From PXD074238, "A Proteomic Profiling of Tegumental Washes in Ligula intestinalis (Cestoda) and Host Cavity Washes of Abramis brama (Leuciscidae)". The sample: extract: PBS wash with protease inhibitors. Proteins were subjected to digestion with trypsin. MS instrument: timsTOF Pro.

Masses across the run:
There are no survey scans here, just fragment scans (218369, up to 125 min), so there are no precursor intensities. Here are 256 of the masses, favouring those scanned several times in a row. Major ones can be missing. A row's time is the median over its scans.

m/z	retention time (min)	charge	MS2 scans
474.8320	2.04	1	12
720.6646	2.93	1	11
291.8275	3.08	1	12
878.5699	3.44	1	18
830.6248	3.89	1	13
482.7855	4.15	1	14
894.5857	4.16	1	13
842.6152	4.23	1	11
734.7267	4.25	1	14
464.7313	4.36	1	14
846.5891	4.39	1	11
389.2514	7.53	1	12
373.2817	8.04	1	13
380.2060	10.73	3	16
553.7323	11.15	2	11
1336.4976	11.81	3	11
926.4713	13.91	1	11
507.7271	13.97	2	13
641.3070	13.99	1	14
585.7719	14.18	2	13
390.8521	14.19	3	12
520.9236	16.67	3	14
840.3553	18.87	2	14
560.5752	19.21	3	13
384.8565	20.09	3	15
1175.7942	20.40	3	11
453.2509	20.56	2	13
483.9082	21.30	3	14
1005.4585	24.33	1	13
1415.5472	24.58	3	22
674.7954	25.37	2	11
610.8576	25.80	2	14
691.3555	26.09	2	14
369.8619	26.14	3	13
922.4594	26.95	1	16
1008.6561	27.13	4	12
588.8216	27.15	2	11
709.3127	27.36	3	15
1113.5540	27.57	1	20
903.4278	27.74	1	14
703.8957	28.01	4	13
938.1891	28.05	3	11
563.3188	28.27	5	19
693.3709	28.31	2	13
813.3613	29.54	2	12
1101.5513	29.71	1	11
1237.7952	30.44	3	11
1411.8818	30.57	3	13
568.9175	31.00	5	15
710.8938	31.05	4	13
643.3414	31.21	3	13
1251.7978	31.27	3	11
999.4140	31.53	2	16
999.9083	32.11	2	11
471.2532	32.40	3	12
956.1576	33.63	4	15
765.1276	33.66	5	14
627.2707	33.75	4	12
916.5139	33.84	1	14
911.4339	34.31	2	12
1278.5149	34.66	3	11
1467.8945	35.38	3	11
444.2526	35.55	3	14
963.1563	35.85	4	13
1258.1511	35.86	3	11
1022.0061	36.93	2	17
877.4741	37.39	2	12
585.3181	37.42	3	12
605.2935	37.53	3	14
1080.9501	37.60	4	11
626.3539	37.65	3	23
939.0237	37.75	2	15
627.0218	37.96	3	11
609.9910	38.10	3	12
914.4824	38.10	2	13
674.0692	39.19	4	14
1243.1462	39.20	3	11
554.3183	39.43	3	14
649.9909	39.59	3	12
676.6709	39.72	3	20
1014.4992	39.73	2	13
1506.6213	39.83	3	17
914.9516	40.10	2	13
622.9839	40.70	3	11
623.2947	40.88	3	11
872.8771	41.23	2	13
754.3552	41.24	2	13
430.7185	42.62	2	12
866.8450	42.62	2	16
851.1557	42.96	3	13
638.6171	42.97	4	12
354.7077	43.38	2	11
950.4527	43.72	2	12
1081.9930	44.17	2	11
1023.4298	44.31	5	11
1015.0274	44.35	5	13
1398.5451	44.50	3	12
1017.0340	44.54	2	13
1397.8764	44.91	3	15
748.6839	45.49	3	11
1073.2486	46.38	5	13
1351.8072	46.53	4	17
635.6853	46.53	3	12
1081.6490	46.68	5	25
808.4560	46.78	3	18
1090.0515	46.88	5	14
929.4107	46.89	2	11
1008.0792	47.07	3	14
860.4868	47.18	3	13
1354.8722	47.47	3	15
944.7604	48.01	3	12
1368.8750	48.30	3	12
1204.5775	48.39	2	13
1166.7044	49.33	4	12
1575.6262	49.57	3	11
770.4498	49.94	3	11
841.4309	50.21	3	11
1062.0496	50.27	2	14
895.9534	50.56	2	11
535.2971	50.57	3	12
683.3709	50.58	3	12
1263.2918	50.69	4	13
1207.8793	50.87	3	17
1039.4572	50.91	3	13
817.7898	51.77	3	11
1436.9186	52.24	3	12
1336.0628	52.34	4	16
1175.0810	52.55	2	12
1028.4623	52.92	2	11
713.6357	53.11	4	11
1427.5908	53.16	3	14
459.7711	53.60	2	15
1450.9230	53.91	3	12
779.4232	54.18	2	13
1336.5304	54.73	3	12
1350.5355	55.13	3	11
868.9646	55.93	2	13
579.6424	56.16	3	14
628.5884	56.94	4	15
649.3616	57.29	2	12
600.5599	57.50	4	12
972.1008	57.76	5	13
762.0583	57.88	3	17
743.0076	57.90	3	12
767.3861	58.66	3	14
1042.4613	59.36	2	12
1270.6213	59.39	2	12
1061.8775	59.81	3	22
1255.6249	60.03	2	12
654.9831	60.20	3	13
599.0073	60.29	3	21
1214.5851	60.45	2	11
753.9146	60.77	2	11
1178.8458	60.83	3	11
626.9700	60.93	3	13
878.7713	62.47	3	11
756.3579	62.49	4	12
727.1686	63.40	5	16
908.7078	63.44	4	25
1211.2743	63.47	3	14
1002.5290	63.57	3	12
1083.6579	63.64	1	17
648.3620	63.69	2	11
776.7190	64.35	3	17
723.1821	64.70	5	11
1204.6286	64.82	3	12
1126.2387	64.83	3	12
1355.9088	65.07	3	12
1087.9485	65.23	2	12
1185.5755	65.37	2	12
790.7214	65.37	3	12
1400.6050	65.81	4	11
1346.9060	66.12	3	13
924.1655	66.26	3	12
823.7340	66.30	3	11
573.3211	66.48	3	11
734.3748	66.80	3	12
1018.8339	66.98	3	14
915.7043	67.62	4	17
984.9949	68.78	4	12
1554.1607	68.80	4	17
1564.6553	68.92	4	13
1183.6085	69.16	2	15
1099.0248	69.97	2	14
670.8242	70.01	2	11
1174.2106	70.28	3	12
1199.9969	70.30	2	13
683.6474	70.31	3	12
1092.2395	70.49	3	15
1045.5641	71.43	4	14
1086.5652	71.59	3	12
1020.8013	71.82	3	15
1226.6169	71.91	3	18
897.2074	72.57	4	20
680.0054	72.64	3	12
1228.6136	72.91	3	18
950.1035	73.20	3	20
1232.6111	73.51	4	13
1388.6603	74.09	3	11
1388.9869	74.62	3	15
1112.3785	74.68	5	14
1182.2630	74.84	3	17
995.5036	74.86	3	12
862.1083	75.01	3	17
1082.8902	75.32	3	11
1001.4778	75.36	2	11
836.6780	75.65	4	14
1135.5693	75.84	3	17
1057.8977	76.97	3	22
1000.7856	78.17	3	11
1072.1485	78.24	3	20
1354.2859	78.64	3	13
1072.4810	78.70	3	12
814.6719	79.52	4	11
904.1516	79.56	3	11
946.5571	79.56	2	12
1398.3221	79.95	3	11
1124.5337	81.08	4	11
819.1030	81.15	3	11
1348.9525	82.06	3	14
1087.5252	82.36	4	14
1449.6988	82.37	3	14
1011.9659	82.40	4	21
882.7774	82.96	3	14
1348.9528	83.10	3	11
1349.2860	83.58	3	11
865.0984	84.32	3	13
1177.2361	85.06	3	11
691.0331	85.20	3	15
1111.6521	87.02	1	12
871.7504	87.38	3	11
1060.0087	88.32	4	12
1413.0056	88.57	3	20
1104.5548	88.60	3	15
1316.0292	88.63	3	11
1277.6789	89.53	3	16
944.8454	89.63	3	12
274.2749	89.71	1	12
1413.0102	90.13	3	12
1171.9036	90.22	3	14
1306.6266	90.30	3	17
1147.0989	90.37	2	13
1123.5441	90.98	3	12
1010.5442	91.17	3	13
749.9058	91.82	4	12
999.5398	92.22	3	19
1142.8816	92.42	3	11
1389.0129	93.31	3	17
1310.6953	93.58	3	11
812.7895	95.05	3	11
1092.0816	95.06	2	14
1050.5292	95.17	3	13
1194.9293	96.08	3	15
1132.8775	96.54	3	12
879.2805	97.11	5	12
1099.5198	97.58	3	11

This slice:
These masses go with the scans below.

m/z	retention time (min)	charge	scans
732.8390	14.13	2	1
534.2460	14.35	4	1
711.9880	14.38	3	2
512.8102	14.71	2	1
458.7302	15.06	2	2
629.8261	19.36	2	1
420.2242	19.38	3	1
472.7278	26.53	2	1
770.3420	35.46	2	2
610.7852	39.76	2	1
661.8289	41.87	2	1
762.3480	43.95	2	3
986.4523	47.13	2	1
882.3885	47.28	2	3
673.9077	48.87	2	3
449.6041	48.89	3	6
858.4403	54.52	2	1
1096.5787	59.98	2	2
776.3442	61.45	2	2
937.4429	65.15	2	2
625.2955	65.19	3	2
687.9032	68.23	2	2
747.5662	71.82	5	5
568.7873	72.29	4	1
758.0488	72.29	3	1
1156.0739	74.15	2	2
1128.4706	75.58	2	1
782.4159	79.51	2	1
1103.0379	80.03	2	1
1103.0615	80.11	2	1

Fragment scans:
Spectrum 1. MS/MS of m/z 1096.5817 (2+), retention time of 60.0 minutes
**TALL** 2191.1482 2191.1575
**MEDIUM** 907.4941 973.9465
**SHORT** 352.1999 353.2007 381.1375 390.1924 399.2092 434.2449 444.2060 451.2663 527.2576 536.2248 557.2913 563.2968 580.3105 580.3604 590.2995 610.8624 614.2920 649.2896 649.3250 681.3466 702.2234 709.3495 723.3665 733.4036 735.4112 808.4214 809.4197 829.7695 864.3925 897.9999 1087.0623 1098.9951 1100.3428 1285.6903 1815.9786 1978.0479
First choice: TLHVEEVVPNVIEPSFGIGR
Conf.: 90%
Fragment ions: 733.4036 (y7), 1285.6903 (y12), 1978.0479 (y18), 352.1999 (b3), 451.2663 (b4), 580.3105 (b5), 709.3495 (b6), 808.4214 (b7), 907.4941 (b8)

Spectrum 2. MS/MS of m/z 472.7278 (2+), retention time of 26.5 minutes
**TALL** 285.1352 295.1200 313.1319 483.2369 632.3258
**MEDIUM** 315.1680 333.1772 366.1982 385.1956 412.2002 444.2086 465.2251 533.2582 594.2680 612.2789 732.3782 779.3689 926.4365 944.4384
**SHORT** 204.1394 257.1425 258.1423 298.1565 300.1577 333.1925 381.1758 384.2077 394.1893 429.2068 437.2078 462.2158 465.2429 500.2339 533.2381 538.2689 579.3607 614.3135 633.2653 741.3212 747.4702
First choice: (+27.99)-FHVAEEGK
Conf.: 90%
Fragment ions: 333.1772 (y3), 462.2158 (y4), 533.2582 (y5), 632.3258 (y6), 385.1956 (y7++), 313.1319 (b2), 412.2002 (b3), 483.2369 (b4), 612.2789 (b5), 741.3212 (b6), 315.1680 (y3-H2O), 444.2086 (y4-H2O), 614.3135 (y6-H2O), 295.1200 (b2-H2O), 394.1893 (b3-H2O), 465.2251 (b4-H2O), 594.2680 (b5-H2O), 285.1352 (a2), 384.2077 (a3), 300.1577 (internal VAE)

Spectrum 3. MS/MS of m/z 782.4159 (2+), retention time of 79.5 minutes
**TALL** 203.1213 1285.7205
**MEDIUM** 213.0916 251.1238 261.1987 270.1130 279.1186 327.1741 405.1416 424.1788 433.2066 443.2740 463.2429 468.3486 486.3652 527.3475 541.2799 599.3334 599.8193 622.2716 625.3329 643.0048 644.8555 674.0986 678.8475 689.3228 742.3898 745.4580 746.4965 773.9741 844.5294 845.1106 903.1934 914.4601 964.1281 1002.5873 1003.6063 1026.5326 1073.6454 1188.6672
First choice: FMPDASAVMQLLLK
Conf.: 99%
Fragment ions: 486.3652 (y4), 745.4580 (y6), 844.5294 (y7), 1002.5873 (y9), 1073.6454 (y10), 1188.6672 (y11), 1285.7205 (y12), 279.1186 (b2), 251.1238 (a2)

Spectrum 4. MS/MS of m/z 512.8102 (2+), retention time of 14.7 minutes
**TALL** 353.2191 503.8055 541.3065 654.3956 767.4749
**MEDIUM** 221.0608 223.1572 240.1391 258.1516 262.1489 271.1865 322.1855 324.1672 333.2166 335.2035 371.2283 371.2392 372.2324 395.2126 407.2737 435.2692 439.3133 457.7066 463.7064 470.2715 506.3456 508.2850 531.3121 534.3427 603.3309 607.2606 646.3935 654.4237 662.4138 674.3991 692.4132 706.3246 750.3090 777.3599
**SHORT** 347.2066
First choice: EKLIAHVSK
Conf.: 99%
Fragment ions: 333.2166 (y3), 470.2715 (y4), 541.3065 (y5), 654.3956 (y6), 767.4749 (y7), 371.2283 (b3), 692.4132 (b6), 262.1489 (y5-H2O++), 240.1391 (b2-H2O), 353.2191 (b3-H2O), 674.3991 (b6-H2O), 503.8055 (precursor-H2O++), 322.1855 (internal IAH), 324.1672 (internal HVS), 435.2692 (internal LIAH)

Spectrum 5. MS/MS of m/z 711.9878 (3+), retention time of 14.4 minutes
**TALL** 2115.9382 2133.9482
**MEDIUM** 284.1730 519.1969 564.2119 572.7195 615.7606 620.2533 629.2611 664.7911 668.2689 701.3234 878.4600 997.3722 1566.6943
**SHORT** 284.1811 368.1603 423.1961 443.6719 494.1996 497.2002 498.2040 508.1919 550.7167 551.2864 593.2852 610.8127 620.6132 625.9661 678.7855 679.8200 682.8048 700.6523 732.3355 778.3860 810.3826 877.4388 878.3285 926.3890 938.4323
First choice: unknown

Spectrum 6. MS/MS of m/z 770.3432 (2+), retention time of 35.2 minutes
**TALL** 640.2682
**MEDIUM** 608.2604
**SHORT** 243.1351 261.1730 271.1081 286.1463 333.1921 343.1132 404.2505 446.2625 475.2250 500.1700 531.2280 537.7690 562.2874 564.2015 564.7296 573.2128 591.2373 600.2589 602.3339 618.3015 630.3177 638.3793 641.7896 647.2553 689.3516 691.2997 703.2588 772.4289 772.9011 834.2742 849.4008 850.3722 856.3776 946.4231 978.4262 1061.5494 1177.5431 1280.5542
First choice: FLPGM(+15.99)EC(+57.02)AGDLEGK
Conf.: 90%
Fragment ions: 446.2625 (y4), 618.3015 (y6), 689.3516 (y7), 978.4262 (y9), 640.2682 (y12++), 691.2997 (b6), 243.1351 (internal LE)

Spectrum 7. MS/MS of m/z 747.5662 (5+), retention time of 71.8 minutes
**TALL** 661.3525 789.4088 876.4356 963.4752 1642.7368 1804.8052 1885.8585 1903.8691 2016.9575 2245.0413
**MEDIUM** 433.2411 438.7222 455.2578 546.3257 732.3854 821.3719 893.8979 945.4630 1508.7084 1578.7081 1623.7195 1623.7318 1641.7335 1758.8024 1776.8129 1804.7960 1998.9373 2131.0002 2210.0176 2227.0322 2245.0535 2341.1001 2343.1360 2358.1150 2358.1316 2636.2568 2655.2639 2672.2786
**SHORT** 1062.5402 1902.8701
First choice: QDPRPLPYLC(+57.02)HDEPYTFDINLSVNLKGEGMSQ
Conf.: 60%
Competing matches: something unlisted 40%
Fragment ions: 963.4752 (y9), 1062.5402 (y10), 876.4356 (y16++), 2245.0413 (b18), 2358.1150 (b19), 2672.2786 (b22), 945.4630 (y9-H2O), 2227.0322 (b18-H2O), 2341.1001 (b19-NH3), 2655.2639 (b22-NH3)

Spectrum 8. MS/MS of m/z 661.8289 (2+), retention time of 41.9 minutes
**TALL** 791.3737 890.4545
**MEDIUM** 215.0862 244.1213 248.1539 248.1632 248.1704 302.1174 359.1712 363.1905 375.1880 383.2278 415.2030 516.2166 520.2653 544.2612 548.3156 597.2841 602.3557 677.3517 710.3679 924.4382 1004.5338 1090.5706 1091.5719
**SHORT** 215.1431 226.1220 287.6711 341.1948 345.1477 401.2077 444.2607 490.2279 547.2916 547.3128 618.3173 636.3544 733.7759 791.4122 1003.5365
First choice: MTSLVDEAIDTK
Conf.: 99%
Fragment ions: 248.1632 (y2), 363.1905 (y3), 547.3128 (y5), 890.4545 (y8), 1003.5365 (y9), 1090.5706 (y10), 215.0862 (b2-H2O), 302.1174 (b3-H2O), 415.2030 (b4-H2O), 401.2077 (internal AIDT)

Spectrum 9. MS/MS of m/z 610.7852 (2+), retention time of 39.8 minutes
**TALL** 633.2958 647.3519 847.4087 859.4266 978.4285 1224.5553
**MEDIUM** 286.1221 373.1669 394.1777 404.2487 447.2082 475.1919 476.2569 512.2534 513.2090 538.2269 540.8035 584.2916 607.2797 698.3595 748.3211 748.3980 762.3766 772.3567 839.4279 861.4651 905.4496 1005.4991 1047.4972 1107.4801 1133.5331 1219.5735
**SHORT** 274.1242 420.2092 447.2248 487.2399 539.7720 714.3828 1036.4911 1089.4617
First choice: IEMVDWEGNK
Conf.: 95%
Fragment ions: 447.2248 (y4), 633.2958 (y5), 748.3211 (y6), 847.4087 (y7), 978.4285 (y8), 1107.4801 (y9), 1089.4617 (y9-H2O)

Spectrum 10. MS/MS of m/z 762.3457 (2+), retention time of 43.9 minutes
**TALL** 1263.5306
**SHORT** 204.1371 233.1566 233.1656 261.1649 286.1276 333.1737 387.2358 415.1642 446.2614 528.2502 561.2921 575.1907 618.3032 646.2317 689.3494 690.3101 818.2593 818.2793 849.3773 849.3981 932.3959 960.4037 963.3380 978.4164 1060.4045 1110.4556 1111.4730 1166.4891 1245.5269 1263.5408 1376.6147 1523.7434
Compared with scan 6, the neutral mass is about 16.00 Da lighter. Shared peaks include that scan's y4, y6, y7 and y9.
First choice: FLPGMEC(+57.02)AGDLEGK
Conf.: 99%
Fragment ions: 204.1371 (y2), 333.1737 (y3), 446.2614 (y4), 561.2921 (y5), 618.3032 (y6), 689.3494 (y7), 849.3773 (y8), 978.4164 (y9), 1166.4891 (y11), 1263.5306 (y12), 1376.6147 (y13), 261.1649 (b2), 960.4037 (y9-H2O), 1245.5269 (y12-H2O), 1060.4045 (b10-H2O), 233.1656 (a2), 415.1642 (internal PGME), 646.2317 (internal PGMEC(+57.02)A)

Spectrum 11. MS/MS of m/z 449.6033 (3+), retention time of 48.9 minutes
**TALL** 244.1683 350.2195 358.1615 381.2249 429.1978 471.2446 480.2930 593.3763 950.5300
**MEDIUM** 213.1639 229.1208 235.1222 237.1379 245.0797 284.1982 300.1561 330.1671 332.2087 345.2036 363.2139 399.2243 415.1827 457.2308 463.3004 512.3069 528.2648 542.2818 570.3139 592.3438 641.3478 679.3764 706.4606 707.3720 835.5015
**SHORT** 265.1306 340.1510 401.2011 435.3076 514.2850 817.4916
First choice: IVAIDEIIVHPK
Conf.: 99%
Fragment ions: 244.1683 (y2), 381.2249 (y3), 480.2930 (y4), 593.3763 (y5), 706.4606 (y6), 835.5015 (y7), 950.5300 (y8), 284.1982 (b3), 512.3069 (b5), 641.3478 (b6), 363.2139 (y3-H2O), 817.4916 (y7-H2O), 300.1561 (internal AID), 340.1510 (internal IDE-H2O), 350.2195 (internal IVH), 358.1615 (internal IDE), 399.2243 (internal VAID), 429.1978 (internal AIDE), 463.3004 (internal IIVH), 471.2446 (internal IDEI)

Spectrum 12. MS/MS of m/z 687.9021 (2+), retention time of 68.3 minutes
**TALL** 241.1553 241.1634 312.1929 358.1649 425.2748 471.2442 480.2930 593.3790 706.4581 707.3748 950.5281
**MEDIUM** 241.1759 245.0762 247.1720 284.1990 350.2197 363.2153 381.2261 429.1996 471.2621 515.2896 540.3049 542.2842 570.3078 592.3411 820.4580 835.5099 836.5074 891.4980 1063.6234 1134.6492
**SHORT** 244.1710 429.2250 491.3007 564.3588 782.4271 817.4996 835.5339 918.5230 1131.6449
Against scan 11, this peptide measures about 28.00 Da heavier. Shared peaks include scan 11's y3, y4, y5, y6, y7 and y8. Moved by the same mass: scan 11's b3 to 312.1929, b5 to 540.3049.
First choice: (+27.99)-IVAIDEIIVHPK
Conf.: 90%
Fragment ions: 381.2261 (y3), 480.2930 (y4), 593.3790 (y5), 706.4581 (y6), 835.5099 (y7), 950.5281 (y8), 1063.6234 (y9), 1134.6492 (y10), 241.1553 (b2), 312.1929 (b3), 425.2748 (b4), 540.3049 (b5), 782.4271 (b7), 1131.6449 (b10), 363.2153 (y3-H2O), 817.4996 (y7-H2O), 284.1990 (a3), 245.0762 (internal DE), 350.2197 (internal IVH), 358.1649 (internal IDE), 429.1996 (internal AIDE), 471.2442 (internal IDEI), 836.5074 (y7 isotope)

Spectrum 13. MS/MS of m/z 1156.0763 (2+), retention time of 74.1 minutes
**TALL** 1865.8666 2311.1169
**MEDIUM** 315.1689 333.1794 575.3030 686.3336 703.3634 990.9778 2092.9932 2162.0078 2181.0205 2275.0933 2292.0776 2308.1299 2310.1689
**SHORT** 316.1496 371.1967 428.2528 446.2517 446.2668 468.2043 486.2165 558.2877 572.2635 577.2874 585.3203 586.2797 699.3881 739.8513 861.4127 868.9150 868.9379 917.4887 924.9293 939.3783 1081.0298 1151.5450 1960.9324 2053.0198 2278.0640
First choice: EENLGMHQVLDQTLQELNSL
Conf.: 90%
Fragment ions: 333.1794 (y3), 446.2668 (y4), 575.3030 (y5), 703.3634 (y6), 917.4887 (y8), 2053.0198 (y18), 486.2165 (b4), 1151.5450 (b10), 868.9150 (b15++), 1865.8666 (b16), 2092.9932 (b18), 315.1689 (y3-H2O), 316.1496 (y3-NH3), 428.2528 (y4-H2O), 558.2877 (y5-NH3), 686.3336 (y6-NH3), 468.2043 (b4-H2O), 924.9293 (b16-NH3++), 1960.9324 (b17-H2O), 2162.0078 (b19-H2O), 2311.1169 (precursor)

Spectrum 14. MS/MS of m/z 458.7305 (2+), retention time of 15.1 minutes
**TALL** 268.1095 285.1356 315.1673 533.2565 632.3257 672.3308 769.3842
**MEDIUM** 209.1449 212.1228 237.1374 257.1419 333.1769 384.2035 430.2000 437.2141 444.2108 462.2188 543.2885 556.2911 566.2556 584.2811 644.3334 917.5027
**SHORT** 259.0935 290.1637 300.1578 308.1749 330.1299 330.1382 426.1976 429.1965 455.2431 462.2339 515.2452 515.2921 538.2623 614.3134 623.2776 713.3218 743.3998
Relative to scan 2, the neutral mass is about 27.99 Da lighter. Shared peaks include scan 2's y3, y4, y5 and y6. Shifted by that mass: that scan's b2 to 285.1356, b3 to 384.2035, b4 to 455.2431, b5 to 584.2811, b6 to 713.3218.
First choice: FHVAEEGK
Conf.: 99%
Fragment ions: 333.1769 (y3), 462.2188 (y4), 533.2565 (y5), 632.3257 (y6), 769.3842 (y7), 285.1356 (b2), 384.2035 (b3), 455.2431 (b4), 584.2811 (b5), 713.3218 (b6), 315.1673 (y3-H2O), 444.2108 (y4-H2O), 515.2452 (y5-H2O), 614.3134 (y6-H2O), 257.1419 (a2), 556.2911 (a5), 259.0935 (internal EE), 300.1578 (internal VAE), 330.1299 (internal AEE), 429.1965 (internal VAEE), 437.2141 (internal HVAE)

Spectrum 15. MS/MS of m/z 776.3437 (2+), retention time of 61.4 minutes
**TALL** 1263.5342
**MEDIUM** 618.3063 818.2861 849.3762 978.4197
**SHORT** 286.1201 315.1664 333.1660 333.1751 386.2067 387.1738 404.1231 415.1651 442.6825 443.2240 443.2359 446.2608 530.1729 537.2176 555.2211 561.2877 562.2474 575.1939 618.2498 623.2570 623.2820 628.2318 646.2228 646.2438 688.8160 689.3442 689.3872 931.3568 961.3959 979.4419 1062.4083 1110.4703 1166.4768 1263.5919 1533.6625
Relative to scan 10, this peptide measures about 28.00 Da heavier. Recurring here: scan 10's y4, y5, y6, y7, y8, y9, y11 and y12.
First choice: (+27.99)-FLPGMEC(+57.02)AGDLEGK
Conf.: 90%
Fragment ions: 333.1751 (y3), 446.2608 (y4), 561.2877 (y5), 618.3063 (y6), 689.3442 (y7), 849.3762 (y8), 978.4197 (y9), 1166.4768 (y11), 1263.5342 (y12), 688.8160 (y13++), 386.2067 (b3), 443.2240 (b4), 315.1664 (y3-H2O), 961.3959 (y9-NH3), 623.2570 (y12-H2O++), 286.1201 (internal PGM), 404.1231 (internal C(+57.02)AGD), 415.1651 (internal PGME), 575.1939 (internal PGMEC(+57.02))

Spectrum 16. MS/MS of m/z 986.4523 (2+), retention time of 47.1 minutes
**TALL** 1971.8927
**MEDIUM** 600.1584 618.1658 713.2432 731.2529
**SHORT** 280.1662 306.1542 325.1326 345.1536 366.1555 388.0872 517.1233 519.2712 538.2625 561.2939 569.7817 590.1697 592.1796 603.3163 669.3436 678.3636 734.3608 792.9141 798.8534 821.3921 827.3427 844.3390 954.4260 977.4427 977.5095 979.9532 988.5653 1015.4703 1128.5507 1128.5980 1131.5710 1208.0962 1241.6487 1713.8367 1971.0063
First choice: C(+39.99)DEETLIIGHSSGAAAAMR
Conf.: 70%
Competing matches: something unlisted 30%
Fragment ions: 306.1542 (y2), 519.2712 (y5), 734.3608 (y8), 821.3921 (y9), 1015.4703 (y11), 1128.5507 (y12), 1241.6487 (y13), 792.9141 (y16++), 1713.8367 (y17), 388.0872 (b3), 517.1233 (b4), 618.1658 (b5), 731.2529 (b6), 844.3390 (b7), 669.3436 (y14-NH3++), 600.1584 (b5-H2O), 713.2432 (b6-H2O), 977.4427 (precursor-H2O++), 1971.8927 (precursor)

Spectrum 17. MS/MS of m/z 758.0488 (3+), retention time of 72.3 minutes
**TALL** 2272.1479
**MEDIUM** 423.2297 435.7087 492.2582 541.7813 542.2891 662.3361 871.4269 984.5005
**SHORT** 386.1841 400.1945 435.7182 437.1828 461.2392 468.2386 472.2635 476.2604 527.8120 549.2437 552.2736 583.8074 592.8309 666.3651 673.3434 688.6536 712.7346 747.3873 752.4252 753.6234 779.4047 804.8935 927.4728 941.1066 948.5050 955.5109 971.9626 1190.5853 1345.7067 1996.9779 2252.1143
First choice: RNDYIHALVTYFNIEFTR
Conf.: 99%
Fragment ions: 423.2297 (y3), 552.2736 (y4), 779.4047 (y6), 1190.5853 (y9), 386.1841 (b3), 549.2437 (b4), 662.3361 (b5), 400.1945 (b6++), 435.7182 (b7++), 492.2582 (b8++), 541.7813 (b9++), 747.3873 (b12++), 1996.9779 (b16), 583.8074 (b10-NH3++), 2272.1479 (precursor)

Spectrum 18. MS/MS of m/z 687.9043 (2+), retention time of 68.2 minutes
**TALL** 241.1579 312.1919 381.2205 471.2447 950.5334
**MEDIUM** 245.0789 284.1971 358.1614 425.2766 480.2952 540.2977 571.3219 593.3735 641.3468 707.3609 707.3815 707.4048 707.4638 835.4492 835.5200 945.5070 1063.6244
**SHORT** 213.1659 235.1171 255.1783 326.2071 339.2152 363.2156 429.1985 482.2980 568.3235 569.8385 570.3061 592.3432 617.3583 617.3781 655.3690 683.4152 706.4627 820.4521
The same precursor as scan 12 and at about the same time. Shared peaks include scan 12's b5, y3, y4, y5, y6, y7, y8 and y9.
First choice: (+27.99)-IVAIDEIIVHPK
Conf.: 90%
Fragment ions: 381.2205 (y3), 480.2952 (y4), 593.3735 (y5), 706.4627 (y6), 835.5200 (y7), 950.5334 (y8), 1063.6244 (y9), 617.3583 (y11++), 241.1579 (b2), 312.1919 (b3), 425.2766 (b4), 540.2977 (b5), 363.2156 (y3-H2O), 284.1971 (a3), 235.1171 (internal HP), 245.0789 (internal DE), 358.1614 (internal IDE), 429.1985 (internal AIDE), 471.2447 (internal IDEI)

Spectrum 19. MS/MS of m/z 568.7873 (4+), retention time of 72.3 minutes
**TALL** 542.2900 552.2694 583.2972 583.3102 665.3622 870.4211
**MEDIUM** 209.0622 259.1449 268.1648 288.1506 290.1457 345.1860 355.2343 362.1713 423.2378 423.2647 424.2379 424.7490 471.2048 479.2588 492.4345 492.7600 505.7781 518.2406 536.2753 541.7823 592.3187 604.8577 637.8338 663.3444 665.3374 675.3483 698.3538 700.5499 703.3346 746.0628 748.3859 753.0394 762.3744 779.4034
The same neutral mass as scan 17, at another charge and at about the same time. The peaks in common include that scan's b9++, y3, y4 and y6.
First choice: RNDYIHALVTYFNIEFTR
Conf.: 90%
Fragment ions: 423.2378 (y3), 552.2694 (y4), 665.3622 (y5), 779.4034 (y6), 870.4211 (b7), 541.7823 (b9++), 592.3187 (b10++), 259.1449 (y2-NH3), 762.3744 (y6-NH3), 536.2753 (y8-H2O++), 583.3102 (b10-H2O++), 665.3374 (b11-NH3++)

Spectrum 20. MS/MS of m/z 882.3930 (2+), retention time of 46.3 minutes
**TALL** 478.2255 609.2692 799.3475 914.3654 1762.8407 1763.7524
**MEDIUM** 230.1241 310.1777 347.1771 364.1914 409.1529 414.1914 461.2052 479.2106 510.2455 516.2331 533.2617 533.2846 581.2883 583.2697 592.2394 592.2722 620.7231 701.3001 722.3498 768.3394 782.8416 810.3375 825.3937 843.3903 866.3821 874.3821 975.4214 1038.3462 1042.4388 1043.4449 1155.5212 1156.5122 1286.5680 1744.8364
First choice: not identified

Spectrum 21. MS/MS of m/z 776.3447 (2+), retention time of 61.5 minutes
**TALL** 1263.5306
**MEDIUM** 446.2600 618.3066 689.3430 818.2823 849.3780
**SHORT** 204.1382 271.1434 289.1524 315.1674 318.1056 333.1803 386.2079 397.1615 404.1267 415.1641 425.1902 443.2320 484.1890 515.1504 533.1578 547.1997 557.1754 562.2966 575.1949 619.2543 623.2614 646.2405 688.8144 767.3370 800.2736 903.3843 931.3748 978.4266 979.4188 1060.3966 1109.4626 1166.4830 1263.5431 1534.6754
Same precursor as scan 15 and at about the same time. The peaks in common include scan 15's y4, y6, y7, y8, y9, y11, y12 and y13++.
First choice: (+27.99)-FLPGMEC(+57.02)AGDLEGK
Conf.: 85%
Competing matches: something unlisted 15%
Fragment ions: 204.1382 (y2), 333.1803 (y3), 446.2600 (y4), 618.3066 (y6), 689.3430 (y7), 849.3780 (y8), 425.1902 (y8++), 978.4266 (y9), 1109.4626 (y10), 1166.4830 (y11), 1263.5306 (y12), 688.8144 (y13++), 289.1524 (b2), 386.2079 (b3), 443.2320 (b4), 315.1674 (y3-H2O), 623.2614 (y12-H2O++), 271.1434 (b2-H2O), 767.3370 (precursor-H2O++), 404.1267 (internal C(+57.02)AGD), 415.1641 (internal PGME), 575.1949 (internal PGMEC(+57.02))

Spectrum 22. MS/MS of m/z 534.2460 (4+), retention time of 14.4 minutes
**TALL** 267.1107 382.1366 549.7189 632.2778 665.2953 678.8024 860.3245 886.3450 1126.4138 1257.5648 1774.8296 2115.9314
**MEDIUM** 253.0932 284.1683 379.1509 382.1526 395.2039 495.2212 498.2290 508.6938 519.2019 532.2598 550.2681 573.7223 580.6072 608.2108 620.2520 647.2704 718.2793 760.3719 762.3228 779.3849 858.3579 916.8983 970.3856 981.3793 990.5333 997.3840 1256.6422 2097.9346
First choice: unknown

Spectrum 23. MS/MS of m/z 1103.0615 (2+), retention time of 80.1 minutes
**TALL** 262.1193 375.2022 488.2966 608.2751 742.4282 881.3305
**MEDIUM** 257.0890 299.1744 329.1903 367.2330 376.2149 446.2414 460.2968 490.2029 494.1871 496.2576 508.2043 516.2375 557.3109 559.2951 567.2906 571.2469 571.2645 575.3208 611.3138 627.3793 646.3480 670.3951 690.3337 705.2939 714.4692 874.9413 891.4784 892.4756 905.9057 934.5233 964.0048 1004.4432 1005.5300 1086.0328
First choice: FNIIASLYDYNPNLAAFMK
Conf.: 90%
Fragment ions: 496.2576 (y4), 567.2906 (y5), 891.4784 (y8), 1005.5300 (y9), 262.1193 (b2), 375.2022 (b3), 646.3480 (b6), 964.0048 (y17-NH3++), 742.4282 (b7-NH3), 892.4756 (y8 isotope)

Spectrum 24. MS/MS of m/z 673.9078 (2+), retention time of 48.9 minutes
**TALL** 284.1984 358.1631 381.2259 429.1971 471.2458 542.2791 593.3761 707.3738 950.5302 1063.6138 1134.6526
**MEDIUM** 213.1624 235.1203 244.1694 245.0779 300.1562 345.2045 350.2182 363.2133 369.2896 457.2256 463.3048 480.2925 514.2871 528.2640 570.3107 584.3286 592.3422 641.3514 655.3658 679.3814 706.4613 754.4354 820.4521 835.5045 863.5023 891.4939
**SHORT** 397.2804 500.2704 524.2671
The same neutral mass as scan 11, at another charge and at about the same time. The peaks in common include that scan's b6, y2, y3, y4, y5, y6, y7 and y8.
First choice: IVAIDEIIVHPK
Conf.: 99%
Fragment ions: 244.1694 (y2), 381.2259 (y3), 480.2925 (y4), 593.3761 (y5), 706.4613 (y6), 835.5045 (y7), 950.5302 (y8), 1063.6138 (y9), 1134.6526 (y10), 213.1624 (b2), 284.1984 (b3), 397.2804 (b4), 641.3514 (b6), 754.4354 (b7), 363.2133 (y3-H2O), 235.1203 (internal HP), 245.0779 (internal DE), 300.1562 (internal AID), 350.2182 (internal IVH), 358.1631 (internal IDE), 429.1971 (internal AIDE), 463.3048 (internal IIVH), 471.2458 (internal IDEI)

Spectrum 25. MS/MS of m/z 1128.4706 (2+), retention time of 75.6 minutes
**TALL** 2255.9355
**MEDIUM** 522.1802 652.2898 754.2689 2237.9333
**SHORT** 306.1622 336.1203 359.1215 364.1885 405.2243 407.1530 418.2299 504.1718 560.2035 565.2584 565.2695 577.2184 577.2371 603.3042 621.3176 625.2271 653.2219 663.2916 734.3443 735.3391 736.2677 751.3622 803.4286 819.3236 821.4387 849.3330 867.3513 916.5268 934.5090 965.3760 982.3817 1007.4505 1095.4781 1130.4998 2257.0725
First choice: YGDADMTIDFDNFVSC(+57.02)VMR
Conf.: 99%
Fragment ions: 306.1622 (y2), 405.2243 (y3), 565.2584 (y4), 652.2898 (y5), 751.3622 (y6), 336.1203 (b3), 407.1530 (b4), 522.1802 (b5), 653.2219 (b6), 754.2689 (b7), 867.3513 (b8), 982.3817 (b9), 734.3443 (y6-NH3), 504.1718 (b5-H2O), 736.2677 (b7-H2O), 849.3330 (b8-H2O), 625.2271 (a6), 2255.9355 (precursor), 359.1215 (internal GDAD)

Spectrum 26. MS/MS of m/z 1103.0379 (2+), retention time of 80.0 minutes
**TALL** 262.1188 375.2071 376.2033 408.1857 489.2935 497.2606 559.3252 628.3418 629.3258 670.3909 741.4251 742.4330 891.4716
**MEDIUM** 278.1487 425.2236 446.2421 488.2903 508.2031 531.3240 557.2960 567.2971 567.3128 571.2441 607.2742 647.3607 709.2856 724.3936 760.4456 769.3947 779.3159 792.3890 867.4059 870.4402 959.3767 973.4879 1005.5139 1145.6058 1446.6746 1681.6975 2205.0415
The same precursor as scan 23 and at about the same time. Recurring here: scan 23's b2, b3, y5, y8 and y9.
First choice: FNIIASLYDYNPNLAAFMK
Conf.: 90%
Fragment ions: 278.1487 (y2), 425.2236 (y3), 567.2971 (y5), 891.4716 (y8), 1005.5139 (y9), 1446.6746 (y12), 262.1188 (b2), 375.2071 (b3), 488.2903 (b4), 559.3252 (b5), 628.3418 (b6-H2O), 629.3258 (b6-NH3), 741.4251 (b7-H2O)

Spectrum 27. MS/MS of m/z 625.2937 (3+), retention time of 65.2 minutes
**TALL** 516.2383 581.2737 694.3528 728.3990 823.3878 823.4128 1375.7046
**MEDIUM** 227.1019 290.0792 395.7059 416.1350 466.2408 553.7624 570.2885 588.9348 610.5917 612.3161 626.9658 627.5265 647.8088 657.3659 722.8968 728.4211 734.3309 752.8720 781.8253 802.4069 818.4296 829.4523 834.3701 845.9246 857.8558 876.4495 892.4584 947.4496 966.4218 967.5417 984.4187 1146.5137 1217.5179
First choice: APEAFLVYC(+57.02)EIDSFGR
Conf.: 90%
Fragment ions: 466.2408 (y4), 581.2737 (y5), 694.3528 (y6), 823.3878 (y7), 516.2383 (b5), 728.3990 (b7), 657.3659 (internal PEAFLV)

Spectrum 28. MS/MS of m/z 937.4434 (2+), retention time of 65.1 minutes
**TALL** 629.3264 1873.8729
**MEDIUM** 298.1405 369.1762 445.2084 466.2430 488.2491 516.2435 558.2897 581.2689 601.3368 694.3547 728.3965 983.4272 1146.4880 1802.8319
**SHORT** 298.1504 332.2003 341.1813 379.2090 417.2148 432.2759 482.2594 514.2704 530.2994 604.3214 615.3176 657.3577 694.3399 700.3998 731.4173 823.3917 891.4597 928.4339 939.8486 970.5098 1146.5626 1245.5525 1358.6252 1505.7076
The same neutral mass as scan 27, at another charge and at about the same time. Recurring here: that scan's b5, b7, y4, y5, y6 and y7.
First choice: APEAFLVYC(+57.02)EIDSFGR
Conf.: 99%
Fragment ions: 379.2090 (y3), 466.2430 (y4), 581.2689 (y5), 694.3547 (y6), 823.3917 (y7), 983.4272 (y8), 1146.4880 (y9), 1245.5525 (y10), 1358.6252 (y11), 1505.7076 (y12), 1802.8319 (y15), 298.1405 (b3), 369.1762 (b4), 516.2435 (b5), 629.3264 (b6), 728.3965 (b7), 891.4597 (b8), 341.1813 (a4), 488.2491 (a5), 601.3368 (a6), 700.3998 (a7), 928.4339 (precursor-H2O++), 1873.8729 (precursor), 445.2084 (internal PEAF), 558.2897 (internal PEAFL), 657.3577 (internal PEAFLV)

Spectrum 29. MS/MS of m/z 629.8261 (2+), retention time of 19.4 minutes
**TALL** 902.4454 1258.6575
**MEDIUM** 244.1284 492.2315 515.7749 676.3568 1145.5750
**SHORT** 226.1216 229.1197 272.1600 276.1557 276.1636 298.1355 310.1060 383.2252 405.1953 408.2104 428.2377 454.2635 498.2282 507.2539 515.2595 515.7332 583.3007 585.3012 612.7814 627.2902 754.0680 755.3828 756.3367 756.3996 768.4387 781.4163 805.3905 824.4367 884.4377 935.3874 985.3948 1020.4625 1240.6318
First choice: IDKPEAISEEK
Conf.: 99%
Fragment ions: 276.1557 (y2), 405.1953 (y3), 492.2315 (y4), 676.3568 (y6), 805.3905 (y7), 902.4454 (y8), 515.7749 (y9++), 1145.5750 (y10), 229.1197 (b2), 454.2635 (b4), 583.3007 (b5), 884.4377 (y8-H2O), 507.2539 (y9-NH3++), 1258.6575 (precursor), 244.1284 (internal DK), 272.1600 (internal AIS)

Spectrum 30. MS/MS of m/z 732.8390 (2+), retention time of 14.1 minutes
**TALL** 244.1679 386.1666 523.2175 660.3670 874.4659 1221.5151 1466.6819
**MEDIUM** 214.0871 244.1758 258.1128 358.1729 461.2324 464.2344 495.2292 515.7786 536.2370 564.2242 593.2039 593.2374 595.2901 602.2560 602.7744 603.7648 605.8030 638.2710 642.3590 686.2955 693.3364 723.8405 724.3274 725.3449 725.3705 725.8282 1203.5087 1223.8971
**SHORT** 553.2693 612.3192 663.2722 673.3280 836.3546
First choice: unidentified

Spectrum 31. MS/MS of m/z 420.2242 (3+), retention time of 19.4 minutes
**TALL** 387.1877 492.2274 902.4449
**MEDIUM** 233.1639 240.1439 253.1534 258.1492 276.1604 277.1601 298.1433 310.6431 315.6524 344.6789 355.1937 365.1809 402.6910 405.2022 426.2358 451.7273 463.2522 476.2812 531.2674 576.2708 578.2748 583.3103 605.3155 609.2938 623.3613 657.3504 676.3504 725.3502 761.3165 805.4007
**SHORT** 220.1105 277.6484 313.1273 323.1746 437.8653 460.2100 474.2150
The same neutral mass as scan 29, at another charge and at about the same time. The peaks in common include scan 29's b5, y2, y3, y4, y6, y7 and y8.
First choice: IDKPEAISEEK
Conf.: 99%
Fragment ions: 276.1604 (y2), 405.2022 (y3), 492.2274 (y4), 605.3155 (y5), 676.3504 (y6), 805.4007 (y7), 902.4449 (y8), 451.7273 (y8++), 583.3103 (b5), 258.1492 (y2-H2O), 387.1877 (y3-H2O), 474.2150 (y4-H2O), 426.2358 (internal KPEA)

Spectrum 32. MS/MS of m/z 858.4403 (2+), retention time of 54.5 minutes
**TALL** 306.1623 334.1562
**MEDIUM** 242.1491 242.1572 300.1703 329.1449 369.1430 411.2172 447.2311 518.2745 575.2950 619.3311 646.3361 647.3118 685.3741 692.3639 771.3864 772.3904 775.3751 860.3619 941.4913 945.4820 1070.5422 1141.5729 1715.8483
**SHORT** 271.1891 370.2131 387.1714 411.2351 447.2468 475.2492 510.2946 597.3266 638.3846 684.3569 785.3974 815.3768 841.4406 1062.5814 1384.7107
First choice: FWLQAEGISSSVTYK
Conf.: 99%
Fragment ions: 411.2172 (y3), 510.2946 (y4), 597.3266 (y5), 684.3569 (y6), 771.3864 (y7), 941.4913 (y9), 1070.5422 (y10), 1141.5729 (y11), 334.1562 (b2), 447.2468 (b3), 575.2950 (b4), 646.3361 (b5), 775.3751 (b6), 945.4820 (b8), 815.3768 (b7-NH3), 306.1623 (a2), 242.1491 (internal LQ), 300.1703 (internal WL), 329.1449 (internal QAE)

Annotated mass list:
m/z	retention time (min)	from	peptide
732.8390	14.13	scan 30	unassigned
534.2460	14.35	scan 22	unassigned
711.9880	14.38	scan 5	unassigned
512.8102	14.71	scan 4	EKLIAHVSK
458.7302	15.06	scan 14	FHVAEEGK
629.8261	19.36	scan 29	IDKPEAISEEK
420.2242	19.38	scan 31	IDKPEAISEEK
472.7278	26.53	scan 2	(+27.99)-FHVAEEGK
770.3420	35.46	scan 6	FLPGM(+15.99)EC(+57.02)AGDLEGK
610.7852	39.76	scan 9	IEMVDWEGNK
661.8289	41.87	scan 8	MTSLVDEAIDTK
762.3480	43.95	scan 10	FLPGMEC(+57.02)AGDLEGK
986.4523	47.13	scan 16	C(+39.99)DEETLIIGHSSGAAAAMR (uncertain)
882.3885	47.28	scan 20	unassigned
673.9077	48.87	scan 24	IVAIDEIIVHPK
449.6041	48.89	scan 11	IVAIDEIIVHPK
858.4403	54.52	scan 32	FWLQAEGISSSVTYK
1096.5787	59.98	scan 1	TLHVEEVVPNVIEPSFGIGR
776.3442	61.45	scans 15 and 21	(+27.99)-FLPGMEC(+57.02)AGDLEGK
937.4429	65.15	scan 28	APEAFLVYC(+57.02)EIDSFGR
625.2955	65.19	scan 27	APEAFLVYC(+57.02)EIDSFGR
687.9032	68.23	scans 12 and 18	(+27.99)-IVAIDEIIVHPK
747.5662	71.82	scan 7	QDPRPLPYLC(+57.02)HDEPYTFDINLSVNLKGEGMSQ (uncertain)
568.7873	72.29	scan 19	RNDYIHALVTYFNIEFTR
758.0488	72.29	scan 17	RNDYIHALVTYFNIEFTR
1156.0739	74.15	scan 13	EENLGMHQVLDQTLQELNSL
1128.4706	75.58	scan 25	YGDADMTIDFDNFVSC(+57.02)VMR
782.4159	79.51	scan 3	FMPDASAVMQLLLK
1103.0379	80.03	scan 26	FNIIASLYDYNPNLAAFMK
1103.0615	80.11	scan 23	FNIIASLYDYNPNLAAFMK